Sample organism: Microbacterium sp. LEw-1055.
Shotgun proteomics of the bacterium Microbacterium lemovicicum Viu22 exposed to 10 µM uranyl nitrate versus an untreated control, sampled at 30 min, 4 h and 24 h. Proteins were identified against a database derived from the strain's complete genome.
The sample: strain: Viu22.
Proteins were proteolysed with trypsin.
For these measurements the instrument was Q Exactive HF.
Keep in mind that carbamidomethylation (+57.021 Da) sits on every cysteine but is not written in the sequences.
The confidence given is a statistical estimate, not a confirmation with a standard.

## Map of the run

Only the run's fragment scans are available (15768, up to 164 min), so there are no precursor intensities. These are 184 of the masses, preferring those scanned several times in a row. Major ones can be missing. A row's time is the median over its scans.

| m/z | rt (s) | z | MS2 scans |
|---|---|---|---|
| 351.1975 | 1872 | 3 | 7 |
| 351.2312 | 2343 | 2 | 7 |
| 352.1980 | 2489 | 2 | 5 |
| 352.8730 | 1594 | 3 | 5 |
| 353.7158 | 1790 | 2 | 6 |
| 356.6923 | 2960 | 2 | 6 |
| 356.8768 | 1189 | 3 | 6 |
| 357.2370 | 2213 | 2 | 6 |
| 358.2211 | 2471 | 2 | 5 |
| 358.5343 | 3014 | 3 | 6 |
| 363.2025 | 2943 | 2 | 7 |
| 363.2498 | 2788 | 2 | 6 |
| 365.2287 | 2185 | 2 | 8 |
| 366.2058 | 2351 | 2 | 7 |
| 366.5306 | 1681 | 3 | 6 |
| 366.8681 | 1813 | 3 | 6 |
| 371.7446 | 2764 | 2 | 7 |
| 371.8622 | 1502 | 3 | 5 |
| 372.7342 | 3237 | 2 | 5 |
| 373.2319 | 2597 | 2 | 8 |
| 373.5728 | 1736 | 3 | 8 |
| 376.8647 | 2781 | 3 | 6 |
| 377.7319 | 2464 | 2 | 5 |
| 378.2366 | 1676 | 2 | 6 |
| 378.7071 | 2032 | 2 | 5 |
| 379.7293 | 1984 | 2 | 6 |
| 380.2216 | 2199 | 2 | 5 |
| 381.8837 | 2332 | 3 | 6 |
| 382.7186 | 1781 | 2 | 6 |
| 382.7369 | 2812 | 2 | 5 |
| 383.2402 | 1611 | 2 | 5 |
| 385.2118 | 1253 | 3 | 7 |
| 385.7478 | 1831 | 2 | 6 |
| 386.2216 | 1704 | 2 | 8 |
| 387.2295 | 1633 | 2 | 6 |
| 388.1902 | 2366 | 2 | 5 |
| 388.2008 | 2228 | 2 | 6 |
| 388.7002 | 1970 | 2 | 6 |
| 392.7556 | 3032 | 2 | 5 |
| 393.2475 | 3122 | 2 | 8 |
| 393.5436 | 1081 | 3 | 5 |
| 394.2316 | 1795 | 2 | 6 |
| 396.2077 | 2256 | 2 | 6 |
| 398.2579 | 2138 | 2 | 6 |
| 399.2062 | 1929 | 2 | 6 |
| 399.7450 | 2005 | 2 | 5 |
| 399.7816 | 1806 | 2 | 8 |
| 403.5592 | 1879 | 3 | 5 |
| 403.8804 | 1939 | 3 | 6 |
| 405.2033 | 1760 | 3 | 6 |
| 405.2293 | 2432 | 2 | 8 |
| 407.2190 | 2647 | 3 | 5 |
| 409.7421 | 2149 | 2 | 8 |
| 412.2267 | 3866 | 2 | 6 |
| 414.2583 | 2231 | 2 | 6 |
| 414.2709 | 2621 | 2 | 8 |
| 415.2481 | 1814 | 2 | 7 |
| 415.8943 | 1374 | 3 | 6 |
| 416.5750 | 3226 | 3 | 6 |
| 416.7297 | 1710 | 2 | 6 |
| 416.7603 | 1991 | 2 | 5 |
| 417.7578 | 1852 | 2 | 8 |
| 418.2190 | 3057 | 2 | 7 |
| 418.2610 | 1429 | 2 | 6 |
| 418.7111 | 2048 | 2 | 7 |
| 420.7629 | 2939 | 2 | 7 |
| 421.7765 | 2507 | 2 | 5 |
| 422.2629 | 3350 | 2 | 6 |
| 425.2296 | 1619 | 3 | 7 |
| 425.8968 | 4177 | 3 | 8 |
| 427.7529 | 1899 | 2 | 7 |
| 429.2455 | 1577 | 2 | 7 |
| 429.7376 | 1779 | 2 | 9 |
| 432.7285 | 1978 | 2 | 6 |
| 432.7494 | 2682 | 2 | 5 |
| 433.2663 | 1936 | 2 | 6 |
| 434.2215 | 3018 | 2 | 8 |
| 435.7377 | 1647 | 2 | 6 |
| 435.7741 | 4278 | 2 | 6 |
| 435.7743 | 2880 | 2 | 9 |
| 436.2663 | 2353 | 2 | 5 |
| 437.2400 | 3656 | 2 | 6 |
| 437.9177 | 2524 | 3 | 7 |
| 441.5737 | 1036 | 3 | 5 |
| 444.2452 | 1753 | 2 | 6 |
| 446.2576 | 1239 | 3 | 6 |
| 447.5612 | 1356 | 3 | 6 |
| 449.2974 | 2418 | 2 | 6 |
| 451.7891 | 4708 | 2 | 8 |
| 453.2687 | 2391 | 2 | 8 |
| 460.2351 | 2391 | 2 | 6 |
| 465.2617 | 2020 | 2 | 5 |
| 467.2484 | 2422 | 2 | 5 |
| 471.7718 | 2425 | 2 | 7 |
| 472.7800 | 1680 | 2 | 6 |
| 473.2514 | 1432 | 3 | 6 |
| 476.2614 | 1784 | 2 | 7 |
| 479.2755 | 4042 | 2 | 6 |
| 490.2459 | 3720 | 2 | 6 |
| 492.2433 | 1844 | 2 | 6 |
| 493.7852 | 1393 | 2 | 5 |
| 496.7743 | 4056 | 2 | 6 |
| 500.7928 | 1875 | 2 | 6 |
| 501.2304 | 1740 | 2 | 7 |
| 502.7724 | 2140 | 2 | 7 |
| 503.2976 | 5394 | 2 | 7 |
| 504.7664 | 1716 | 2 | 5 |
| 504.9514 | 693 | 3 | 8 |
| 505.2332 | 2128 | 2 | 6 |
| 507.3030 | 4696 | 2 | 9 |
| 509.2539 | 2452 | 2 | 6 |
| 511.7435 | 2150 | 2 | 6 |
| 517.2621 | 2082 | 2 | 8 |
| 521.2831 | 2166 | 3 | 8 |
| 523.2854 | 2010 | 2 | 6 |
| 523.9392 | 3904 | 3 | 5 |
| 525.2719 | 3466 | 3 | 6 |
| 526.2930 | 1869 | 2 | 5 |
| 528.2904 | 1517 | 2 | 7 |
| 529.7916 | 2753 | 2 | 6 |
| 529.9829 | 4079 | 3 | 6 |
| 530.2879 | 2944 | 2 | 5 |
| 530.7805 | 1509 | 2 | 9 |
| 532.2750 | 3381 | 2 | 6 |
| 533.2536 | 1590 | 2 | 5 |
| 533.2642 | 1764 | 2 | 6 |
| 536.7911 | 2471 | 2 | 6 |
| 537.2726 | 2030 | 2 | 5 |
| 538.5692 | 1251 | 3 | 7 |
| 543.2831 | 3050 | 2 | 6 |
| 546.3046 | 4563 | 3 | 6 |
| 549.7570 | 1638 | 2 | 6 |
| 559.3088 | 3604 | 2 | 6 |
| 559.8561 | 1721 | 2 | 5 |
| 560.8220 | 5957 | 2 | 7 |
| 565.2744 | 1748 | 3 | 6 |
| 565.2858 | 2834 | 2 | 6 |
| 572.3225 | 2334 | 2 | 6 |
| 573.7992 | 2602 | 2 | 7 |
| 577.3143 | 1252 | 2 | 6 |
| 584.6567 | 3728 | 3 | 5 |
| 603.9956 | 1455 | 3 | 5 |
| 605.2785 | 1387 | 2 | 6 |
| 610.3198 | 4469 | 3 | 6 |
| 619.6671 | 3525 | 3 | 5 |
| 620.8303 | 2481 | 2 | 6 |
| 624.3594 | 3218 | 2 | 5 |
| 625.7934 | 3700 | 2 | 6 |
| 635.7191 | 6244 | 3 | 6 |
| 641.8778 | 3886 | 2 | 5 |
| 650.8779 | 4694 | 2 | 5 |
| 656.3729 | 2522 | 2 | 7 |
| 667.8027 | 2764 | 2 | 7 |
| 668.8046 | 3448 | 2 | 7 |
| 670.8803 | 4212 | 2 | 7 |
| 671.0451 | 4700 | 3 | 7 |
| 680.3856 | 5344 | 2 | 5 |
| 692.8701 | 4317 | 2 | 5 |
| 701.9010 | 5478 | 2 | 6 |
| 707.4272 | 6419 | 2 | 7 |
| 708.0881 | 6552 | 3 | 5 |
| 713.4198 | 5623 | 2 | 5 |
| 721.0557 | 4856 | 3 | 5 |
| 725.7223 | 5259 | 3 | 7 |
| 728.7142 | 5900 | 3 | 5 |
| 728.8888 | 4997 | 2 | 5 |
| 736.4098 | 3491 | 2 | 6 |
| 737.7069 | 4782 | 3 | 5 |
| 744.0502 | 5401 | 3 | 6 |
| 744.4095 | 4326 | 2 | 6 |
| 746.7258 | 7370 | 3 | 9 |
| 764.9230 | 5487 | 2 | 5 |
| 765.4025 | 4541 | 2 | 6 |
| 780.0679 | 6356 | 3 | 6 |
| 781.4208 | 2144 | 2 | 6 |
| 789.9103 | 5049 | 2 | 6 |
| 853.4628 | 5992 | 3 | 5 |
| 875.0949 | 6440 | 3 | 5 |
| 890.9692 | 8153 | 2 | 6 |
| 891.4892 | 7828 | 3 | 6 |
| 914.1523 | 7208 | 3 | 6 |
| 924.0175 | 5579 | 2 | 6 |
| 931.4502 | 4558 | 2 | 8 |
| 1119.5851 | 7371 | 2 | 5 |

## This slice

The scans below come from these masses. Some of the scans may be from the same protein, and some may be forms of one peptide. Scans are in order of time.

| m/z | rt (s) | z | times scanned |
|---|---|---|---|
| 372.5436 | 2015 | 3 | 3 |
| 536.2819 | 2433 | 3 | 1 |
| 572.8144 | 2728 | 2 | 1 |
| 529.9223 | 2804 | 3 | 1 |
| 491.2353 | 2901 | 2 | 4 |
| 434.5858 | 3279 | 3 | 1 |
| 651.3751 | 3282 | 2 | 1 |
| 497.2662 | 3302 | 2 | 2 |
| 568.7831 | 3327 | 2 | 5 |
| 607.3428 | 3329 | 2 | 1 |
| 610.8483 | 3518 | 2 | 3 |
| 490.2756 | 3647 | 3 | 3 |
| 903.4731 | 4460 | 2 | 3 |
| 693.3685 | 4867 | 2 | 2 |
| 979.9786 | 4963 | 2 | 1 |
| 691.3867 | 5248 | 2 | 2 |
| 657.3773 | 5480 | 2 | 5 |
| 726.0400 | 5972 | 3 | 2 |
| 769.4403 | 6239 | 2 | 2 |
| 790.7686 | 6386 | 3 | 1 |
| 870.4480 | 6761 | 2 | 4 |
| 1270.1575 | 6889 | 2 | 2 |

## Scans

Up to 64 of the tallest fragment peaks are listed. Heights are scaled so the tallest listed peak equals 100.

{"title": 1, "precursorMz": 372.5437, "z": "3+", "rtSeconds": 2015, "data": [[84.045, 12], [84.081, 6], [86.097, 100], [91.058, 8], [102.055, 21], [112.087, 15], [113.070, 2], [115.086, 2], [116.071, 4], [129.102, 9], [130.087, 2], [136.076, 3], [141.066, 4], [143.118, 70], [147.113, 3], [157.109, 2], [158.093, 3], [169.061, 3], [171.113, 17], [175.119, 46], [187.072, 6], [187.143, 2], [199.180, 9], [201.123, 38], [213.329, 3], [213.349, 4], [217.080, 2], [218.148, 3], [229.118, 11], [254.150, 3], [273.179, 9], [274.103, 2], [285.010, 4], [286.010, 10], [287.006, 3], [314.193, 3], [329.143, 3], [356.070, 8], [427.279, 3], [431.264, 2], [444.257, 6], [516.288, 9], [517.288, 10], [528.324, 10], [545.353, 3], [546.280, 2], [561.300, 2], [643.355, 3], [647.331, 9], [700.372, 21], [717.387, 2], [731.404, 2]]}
Putative peptide: VEGIGDTIRR (confidence 0.90)
Interpreted peaks:
- 84.045: imm(E-H2O)
- 86.097: imm(L/I)
- 102.055: imm(E)
- 112.087: imm(R-NH3)
- 143.118: internal GI-CO
- 157.109: y1-H2O
- 158.093: y1-NH3
- 169.061: internal EG-H2O
- 171.113: internal GI
- 175.119: y1
- 187.072: internal EG
- 201.123: a2
- 217.080: internal DT
- 229.118: b2
- 273.179: y4++
- 274.103: internal GDT
- 314.193: y2-NH3
- 427.279: y3-NH3
- 444.257: y8++
- 528.324: y4-NH3
- 545.353: y4
- 643.355: y5-NH3
- 700.372: y6-NH3

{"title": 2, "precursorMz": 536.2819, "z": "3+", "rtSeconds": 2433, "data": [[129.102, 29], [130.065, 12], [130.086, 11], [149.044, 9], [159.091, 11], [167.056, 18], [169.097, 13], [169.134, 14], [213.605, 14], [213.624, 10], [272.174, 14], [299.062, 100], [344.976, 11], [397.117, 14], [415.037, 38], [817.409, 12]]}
Putative peptide: APVGGSLAHGGVSVDGAR (confidence 0.60)
Interpreted peaks:
- 169.097: b2
- 817.409: y9

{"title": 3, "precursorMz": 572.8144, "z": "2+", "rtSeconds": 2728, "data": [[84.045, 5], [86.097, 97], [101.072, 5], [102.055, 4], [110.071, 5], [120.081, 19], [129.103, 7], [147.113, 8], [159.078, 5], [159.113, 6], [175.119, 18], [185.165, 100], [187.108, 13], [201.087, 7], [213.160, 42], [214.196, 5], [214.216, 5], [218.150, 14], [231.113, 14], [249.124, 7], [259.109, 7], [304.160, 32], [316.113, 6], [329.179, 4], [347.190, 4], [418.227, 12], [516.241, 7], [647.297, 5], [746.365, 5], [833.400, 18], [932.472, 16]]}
Putative peptide: LVVSVNDAEAK (confidence 0.99)
Source protein: DUF3117 domain-containing protein (DC432_09990, A0A2T7WEI2, Microbacterium testaceum)
Interpreted peaks:
- 84.045: imm(E-H2O)
- 86.097: imm(L/I)
- 102.055: imm(E)
- 129.103: y1-H2O
- 147.113: y1
- 159.113: internal VS-CO
- 185.165: a2
- 187.108: internal VS
- 201.087: internal AE
- 213.160: b2
- 218.150: y2
- 316.113: internal DAE
- 329.179: y3-H2O
- 347.190: y3
- 418.227: y4
- 647.297: y6
- 746.365: y7
- 833.400: y8
- 932.472: y9

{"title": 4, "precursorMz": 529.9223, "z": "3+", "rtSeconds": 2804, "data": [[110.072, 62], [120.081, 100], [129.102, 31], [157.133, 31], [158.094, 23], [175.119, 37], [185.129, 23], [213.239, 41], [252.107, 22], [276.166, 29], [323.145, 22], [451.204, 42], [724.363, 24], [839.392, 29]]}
Putative peptide: HGGAQANIDAFTETR (confidence 0.99)
Interpreted peaks:
- 110.072: imm(H)
- 120.081: imm(F)
- 158.094: y1-NH3
- 175.119: y1
- 252.107: b3
- 276.166: y2
- 323.145: b4
- 451.204: b5
- 724.363: y6
- 839.392: y7

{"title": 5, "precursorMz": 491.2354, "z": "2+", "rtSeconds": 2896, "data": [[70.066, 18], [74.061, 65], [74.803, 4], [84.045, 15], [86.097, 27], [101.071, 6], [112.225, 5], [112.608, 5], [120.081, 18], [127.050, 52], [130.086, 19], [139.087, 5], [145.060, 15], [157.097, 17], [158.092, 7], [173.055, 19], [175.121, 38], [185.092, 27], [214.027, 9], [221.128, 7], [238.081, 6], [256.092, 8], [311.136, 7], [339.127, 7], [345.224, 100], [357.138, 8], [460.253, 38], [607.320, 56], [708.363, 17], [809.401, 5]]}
Putative peptide: GDTTFDGLR (confidence 0.99)
Interpreted peaks:
- 74.061: imm(T)
- 86.097: imm(L/I)
- 120.081: imm(F)
- 145.060: a2
- 158.092: y1-NH3
- 173.055: b2
- 175.121: y1
- 256.092: b3-H2O
- 345.224: y3
- 357.138: b4-H2O
- 460.253: y4
- 607.320: y5
- 708.363: y6
- 809.401: y7

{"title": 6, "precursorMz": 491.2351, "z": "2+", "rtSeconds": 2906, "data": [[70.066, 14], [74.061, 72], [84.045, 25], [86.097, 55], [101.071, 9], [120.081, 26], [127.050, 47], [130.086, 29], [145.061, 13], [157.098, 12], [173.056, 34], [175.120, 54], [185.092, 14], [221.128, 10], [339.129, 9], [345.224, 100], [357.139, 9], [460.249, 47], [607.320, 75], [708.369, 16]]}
Same precursor as scan 5 and at about the same time. The peaks in common include scan 5's b2, y1, y3, y4, y5 and y6.
Putative peptide: GDTTFDGLR (confidence 0.99)
Interpreted peaks:
- 74.061: imm(T)
- 86.097: imm(L/I)
- 120.081: imm(F)
- 145.061: a2
- 173.056: b2
- 175.120: y1
- 345.224: y3
- 357.139: b4-H2O
- 460.249: y4
- 607.320: y5
- 708.369: y6

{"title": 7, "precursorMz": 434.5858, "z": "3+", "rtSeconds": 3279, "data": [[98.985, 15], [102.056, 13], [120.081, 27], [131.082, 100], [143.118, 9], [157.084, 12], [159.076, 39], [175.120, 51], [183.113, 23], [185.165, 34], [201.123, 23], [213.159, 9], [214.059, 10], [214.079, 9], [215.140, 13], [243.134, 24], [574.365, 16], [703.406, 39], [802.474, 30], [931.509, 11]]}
Putative peptide: SAVIEVEGLTKR (confidence 0.99)
Interpreted peaks:
- 102.056: imm(E)
- 131.082: a2
- 159.076: b2
- 175.120: y1
- 185.165: internal VI-CO
- 213.159: internal VI
- 215.140: internal LT
- 243.134: internal IE
- 574.365: y5
- 703.406: y6
- 802.474: y7
- 931.509: y8

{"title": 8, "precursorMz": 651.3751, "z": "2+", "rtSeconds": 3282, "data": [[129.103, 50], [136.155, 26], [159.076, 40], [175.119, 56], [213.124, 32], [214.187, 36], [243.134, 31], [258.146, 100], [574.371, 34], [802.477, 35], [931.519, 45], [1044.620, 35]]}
The same neutral mass as scan 7, in a different charge state and at about the same time. Recurring here: that scan's b2, y1, y5, y7 and y8.
Putative peptide: SAVIEVEGLTKR (confidence 0.99)
Interpreted peaks:
- 159.076: b2
- 175.119: y1
- 243.134: internal IE
- 258.146: b3
- 574.371: y5
- 802.477: y7
- 931.519: y8
- 1044.620: y9

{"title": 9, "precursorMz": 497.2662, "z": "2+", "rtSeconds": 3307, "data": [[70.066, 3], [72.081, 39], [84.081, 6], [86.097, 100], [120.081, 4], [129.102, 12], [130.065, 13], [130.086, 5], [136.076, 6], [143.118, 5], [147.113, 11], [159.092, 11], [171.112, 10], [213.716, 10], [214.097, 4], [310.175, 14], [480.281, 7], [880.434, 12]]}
Putative peptide: LGVEDGLYK (confidence 0.99)
Interpreted peaks:
- 72.081: imm(V)
- 84.081: imm(K-NH3)
- 86.097: imm(L/I)
- 129.102: y1-H2O
- 130.086: y1-NH3
- 136.076: imm(Y)
- 143.118: a2
- 147.113: y1
- 171.112: b2
- 310.175: y2
- 480.281: y4
- 880.434: y8

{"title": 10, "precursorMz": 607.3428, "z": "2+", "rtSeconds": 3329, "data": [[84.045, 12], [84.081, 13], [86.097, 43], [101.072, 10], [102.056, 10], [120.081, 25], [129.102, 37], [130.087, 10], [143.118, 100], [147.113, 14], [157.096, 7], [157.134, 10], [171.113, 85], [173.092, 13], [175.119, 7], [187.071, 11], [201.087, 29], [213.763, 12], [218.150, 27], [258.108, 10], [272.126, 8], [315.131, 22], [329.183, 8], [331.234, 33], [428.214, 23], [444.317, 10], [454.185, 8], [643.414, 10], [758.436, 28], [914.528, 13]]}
Putative peptide: VAEGVDAQILAK (confidence 0.99)
Interpreted peaks:
- 84.045: imm(E-H2O)
- 84.081: imm(K-NH3)
- 86.097: imm(L/I)
- 101.072: imm(Q)
- 102.056: imm(E)
- 129.102: y1-H2O
- 130.087: y1-NH3
- 143.118: a2
- 147.113: y1
- 157.096: internal GV
- 171.113: b2
- 173.092: internal AE-CO
- 187.071: internal EG
- 201.087: internal AE
- 218.150: y2
- 258.108: internal AEG
- 272.126: internal GVD
- 315.131: internal DAQ
- 331.234: y3
- 428.214: internal DAQI
- 444.317: y4
- 643.414: y6
- 758.436: y7
- 914.528: y9

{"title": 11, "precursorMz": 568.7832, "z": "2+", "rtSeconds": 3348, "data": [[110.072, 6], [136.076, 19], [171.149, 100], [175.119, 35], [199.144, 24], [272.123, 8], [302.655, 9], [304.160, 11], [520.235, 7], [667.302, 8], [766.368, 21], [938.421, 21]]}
Putative peptide: VVGDVFSEER (confidence 0.99)
Interpreted peaks:
- 171.149: a2
- 175.119: y1
- 199.144: b2
- 272.123: internal VGD
- 304.160: y2
- 520.235: y4
- 667.302: y5
- 766.368: y6
- 938.421: y8

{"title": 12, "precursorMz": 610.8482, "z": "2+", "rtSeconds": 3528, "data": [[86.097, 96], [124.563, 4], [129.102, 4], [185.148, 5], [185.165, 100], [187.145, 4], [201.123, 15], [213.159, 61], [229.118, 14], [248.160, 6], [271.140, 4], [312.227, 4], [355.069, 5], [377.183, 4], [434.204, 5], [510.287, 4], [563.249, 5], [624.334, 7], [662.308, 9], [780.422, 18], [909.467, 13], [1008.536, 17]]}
Putative peptide: VIVEGVNYVTK (confidence 0.99)
Source protein: Large ribosomal subunit protein uL24 (rplX, A0A2K2XRT7, Microbacterium testaceum)
Interpreted peaks:
- 86.097: imm(L/I)
- 129.102: y1-H2O
- 185.165: a2
- 201.123: internal VT
- 213.159: b2
- 229.118: internal VE
- 248.160: y2
- 271.140: internal GVN
- 312.227: b3
- 377.183: internal VNY
- 434.204: internal GVNY
- 510.287: y4
- 624.334: y5
- 780.422: y7
- 909.467: y8
- 1008.536: y9

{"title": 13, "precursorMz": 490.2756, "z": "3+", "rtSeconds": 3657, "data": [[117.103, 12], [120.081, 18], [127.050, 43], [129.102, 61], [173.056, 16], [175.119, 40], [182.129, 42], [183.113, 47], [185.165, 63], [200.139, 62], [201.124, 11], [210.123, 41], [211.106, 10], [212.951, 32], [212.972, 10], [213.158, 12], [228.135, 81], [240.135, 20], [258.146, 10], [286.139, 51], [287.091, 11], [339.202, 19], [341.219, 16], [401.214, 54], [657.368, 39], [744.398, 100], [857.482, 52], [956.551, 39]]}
Putative peptide: GDLVQVISGAKPER (confidence 0.99)
Source protein: Large ribosomal subunit protein uL24 (rplX, A0A2K2XRT7, Microbacterium testaceum)
Interpreted peaks:
- 173.056: b2
- 175.119: y1
- 258.146: a3
- 286.139: b3
- 341.219: internal LVQ
- 401.214: y3
- 657.368: y6
- 744.398: y7
- 857.482: y8
- 956.551: y9

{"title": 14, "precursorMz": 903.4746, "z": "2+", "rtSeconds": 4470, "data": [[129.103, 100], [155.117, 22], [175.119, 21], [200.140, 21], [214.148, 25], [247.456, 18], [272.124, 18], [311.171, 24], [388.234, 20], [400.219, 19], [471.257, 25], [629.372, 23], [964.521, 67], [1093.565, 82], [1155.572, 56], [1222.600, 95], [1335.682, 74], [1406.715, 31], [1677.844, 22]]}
Putative peptide: KAEAALEEYTAQLAAAR (confidence 0.99)
Interpreted peaks:
- 175.119: y1
- 200.140: b2
- 272.124: internal AEA
- 311.171: b3-H2O
- 388.234: y4
- 400.219: b4
- 471.257: b5
- 629.372: y6
- 964.521: y9
- 1093.565: y10
- 1222.600: y11
- 1335.682: y12
- 1406.715: y13
- 1677.844: y16

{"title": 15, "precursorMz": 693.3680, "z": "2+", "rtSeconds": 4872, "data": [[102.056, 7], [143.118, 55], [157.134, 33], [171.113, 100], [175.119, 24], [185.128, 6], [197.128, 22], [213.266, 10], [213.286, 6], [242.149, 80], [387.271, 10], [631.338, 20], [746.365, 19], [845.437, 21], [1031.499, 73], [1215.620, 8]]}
Putative peptide: GLAIGEVDEDIVR (confidence 0.99)
Interpreted peaks:
- 102.056: imm(E)
- 143.118: a2
- 157.134: internal LA-CO
- 171.113: b2
- 175.119: y1
- 185.128: internal LA
- 242.149: b3
- 387.271: y3
- 631.338: y5
- 746.365: y6
- 845.437: y7
- 1031.499: y9
- 1215.620: y11

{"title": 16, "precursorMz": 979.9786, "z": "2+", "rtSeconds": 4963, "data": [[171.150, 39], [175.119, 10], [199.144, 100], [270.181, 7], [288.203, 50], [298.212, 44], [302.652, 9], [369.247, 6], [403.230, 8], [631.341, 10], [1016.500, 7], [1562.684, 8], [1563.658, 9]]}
Putative peptide: VVVVACDEAGNVDLDDLR (confidence 0.90)
Interpreted peaks:
- 171.150: a2
- 175.119: y1
- 199.144: b2
- 270.181: internal VVA
- 288.203: y2
- 298.212: b3
- 369.247: internal VVVA
- 403.230: y3
- 631.341: y5
- 1016.500: y9
- 1562.684: y14

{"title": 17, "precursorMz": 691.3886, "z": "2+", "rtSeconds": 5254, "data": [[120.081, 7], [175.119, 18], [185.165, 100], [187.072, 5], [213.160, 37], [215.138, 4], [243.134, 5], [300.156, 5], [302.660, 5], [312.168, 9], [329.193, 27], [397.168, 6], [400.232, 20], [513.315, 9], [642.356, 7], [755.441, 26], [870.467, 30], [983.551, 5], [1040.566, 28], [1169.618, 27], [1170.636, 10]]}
Putative peptide: VIEGLDLEIAPGR (confidence 0.99)
Interpreted peaks:
- 175.119: y1
- 185.165: a2
- 187.072: internal EG
- 213.160: b2
- 215.138: internal IE-CO
- 243.134: internal IE
- 300.156: internal IEG
- 312.168: y3-NH3
- 329.193: y3
- 400.232: y4
- 513.315: y5
- 642.356: y6
- 755.441: y7
- 870.467: y8
- 983.551: y9
- 1040.566: y10
- 1169.618: y11

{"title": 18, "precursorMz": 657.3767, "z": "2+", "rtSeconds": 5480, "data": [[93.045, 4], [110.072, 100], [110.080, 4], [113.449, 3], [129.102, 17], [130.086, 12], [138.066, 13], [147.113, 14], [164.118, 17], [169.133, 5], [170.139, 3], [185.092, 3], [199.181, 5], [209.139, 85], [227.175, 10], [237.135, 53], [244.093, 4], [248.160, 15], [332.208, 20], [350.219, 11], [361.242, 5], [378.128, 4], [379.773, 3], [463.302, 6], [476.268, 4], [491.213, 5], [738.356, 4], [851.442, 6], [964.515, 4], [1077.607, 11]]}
Putative peptide: HVLIIFDDLTK (confidence 0.99)
Interpreted peaks:
- 110.072: imm(H)
- 129.102: y1-H2O
- 130.086: y1-NH3
- 147.113: y1
- 199.181: internal LI-CO
- 209.139: a2
- 227.175: internal LI
- 237.135: b2
- 248.160: y2
- 332.208: b3-H2O
- 350.219: b3
- 361.242: y3
- 378.128: internal FDD
- 463.302: b4
- 476.268: y4
- 491.213: internal IFDD
- 738.356: y6
- 851.442: y7
- 1077.607: y9

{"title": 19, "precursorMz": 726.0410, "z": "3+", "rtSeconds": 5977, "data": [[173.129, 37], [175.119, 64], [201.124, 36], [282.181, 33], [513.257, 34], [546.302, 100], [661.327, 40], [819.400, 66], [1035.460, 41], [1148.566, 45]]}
Putative peptide: VSIATVEQTVISESADGSGVAR (confidence 0.90)
Interpreted peaks:
- 173.129: internal SI-CO
- 175.119: y1
- 201.124: internal SI
- 282.181: b3-H2O
- 546.302: y6
- 661.327: y7
- 819.400: y9
- 1035.460: y11
- 1148.566: y12

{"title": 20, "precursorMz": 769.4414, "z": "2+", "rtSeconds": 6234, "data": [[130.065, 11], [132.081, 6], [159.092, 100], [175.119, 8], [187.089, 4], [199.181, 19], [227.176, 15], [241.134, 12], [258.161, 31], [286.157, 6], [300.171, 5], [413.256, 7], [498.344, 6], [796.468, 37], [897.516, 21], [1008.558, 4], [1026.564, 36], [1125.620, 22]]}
Putative peptide: ILWVETPSNPLLR (confidence 0.99)
Interpreted peaks:
- 159.092: imm(W)
- 175.119: y1
- 199.181: a2
- 227.176: b2
- 258.161: internal WV-CO
- 286.157: internal WV
- 300.171: internal LW
- 413.256: b3
- 498.344: y4
- 796.468: y7
- 897.516: y8
- 1008.558: y9-H2O
- 1026.564: y9
- 1125.620: y10

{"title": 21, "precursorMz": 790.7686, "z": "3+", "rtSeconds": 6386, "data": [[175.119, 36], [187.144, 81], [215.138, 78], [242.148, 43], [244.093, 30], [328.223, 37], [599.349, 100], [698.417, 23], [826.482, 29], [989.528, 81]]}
Putative peptide: TLLVADEASTPAVLYQVPVVER (confidence 0.90)
Interpreted peaks:
- 175.119: y1
- 187.144: a2
- 215.138: b2
- 328.223: b3
- 599.349: y5
- 698.417: y6
- 826.482: y7
- 989.528: y8

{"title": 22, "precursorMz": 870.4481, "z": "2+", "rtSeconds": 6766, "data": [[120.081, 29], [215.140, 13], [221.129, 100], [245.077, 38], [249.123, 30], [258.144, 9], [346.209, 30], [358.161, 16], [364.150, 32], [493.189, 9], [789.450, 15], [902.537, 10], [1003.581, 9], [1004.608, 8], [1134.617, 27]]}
Putative peptide: TFDELMTLTQTIAQK (confidence 0.99)
Interpreted peaks:
- 120.081: imm(F)
- 215.140: internal TL
- 221.129: a2
- 245.077: internal DE
- 249.123: b2
- 258.144: y2-NH3
- 346.209: y3
- 358.161: internal DEL
- 364.150: b3
- 493.189: b4
- 789.450: y7
- 902.537: y8
- 1003.581: y9
- 1134.617: y10

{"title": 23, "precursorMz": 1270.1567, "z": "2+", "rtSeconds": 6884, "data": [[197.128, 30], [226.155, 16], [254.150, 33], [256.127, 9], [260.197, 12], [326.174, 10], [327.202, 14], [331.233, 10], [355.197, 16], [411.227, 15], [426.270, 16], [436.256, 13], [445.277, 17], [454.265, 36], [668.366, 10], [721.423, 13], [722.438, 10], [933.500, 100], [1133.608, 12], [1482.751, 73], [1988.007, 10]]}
Putative peptide: VTGPVVDIEFPHDSIPDIYNALK (confidence 0.90)
Interpreted peaks:
- 197.128: internal PV
- 254.150: internal GPV
- 256.127: internal TGP
- 260.197: y2
- 327.202: a4
- 331.233: y3
- 355.197: b4
- 426.270: a5
- 436.256: b5-H2O
- 445.277: y4
- 454.265: b5
- 668.366: b7
- 721.423: y6
- 933.500: y8
- 1133.608: y10
- 1482.751: y13

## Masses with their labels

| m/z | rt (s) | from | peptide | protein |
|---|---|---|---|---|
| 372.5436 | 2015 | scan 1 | VEGIGDTIRR | - |
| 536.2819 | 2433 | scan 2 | APVGGSLAHGGVSVDGAR (uncertain) | - |
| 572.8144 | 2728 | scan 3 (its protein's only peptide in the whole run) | LVVSVNDAEAK | DUF3117 domain-containing protein (A0A2T7WEI2) (rests on one peptide) |
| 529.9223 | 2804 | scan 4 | HGGAQANIDAFTETR | - |
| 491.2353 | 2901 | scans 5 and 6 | GDTTFDGLR | - |
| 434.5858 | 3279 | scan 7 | SAVIEVEGLTKR | - |
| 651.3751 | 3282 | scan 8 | SAVIEVEGLTKR | - |
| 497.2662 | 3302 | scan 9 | LGVEDGLYK | - |
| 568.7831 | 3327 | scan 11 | VVGDVFSEER | - |
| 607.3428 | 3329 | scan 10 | VAEGVDAQILAK | - |
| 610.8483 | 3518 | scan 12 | VIVEGVNYVTK | rplX |
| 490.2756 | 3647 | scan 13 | GDLVQVISGAKPER | rplX |
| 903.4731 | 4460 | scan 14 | KAEAALEEYTAQLAAAR | - |
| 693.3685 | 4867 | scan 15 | GLAIGEVDEDIVR | - |
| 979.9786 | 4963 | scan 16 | VVVVACDEAGNVDLDDLR | - |
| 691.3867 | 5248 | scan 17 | VIEGLDLEIAPGR | - |
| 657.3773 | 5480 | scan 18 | HVLIIFDDLTK | - |
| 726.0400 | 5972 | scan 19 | VSIATVEQTVISESADGSGVAR | - |
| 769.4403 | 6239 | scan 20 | ILWVETPSNPLLR | - |
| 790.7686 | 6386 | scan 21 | TLLVADEASTPAVLYQVPVVER | - |
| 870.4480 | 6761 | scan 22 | TFDELMTLTQTIAQK | - |
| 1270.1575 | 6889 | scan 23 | VTGPVVDIEFPHDSIPDIYNALK | - |

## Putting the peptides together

- Scans 12 and 13: 2 peptides of Large ribosomal subunit protein uL24 (rplX, A0A2K2XRT7, Microbacterium testaceum). These scans cover residues 7-20 and 40-50 of its 119 residues.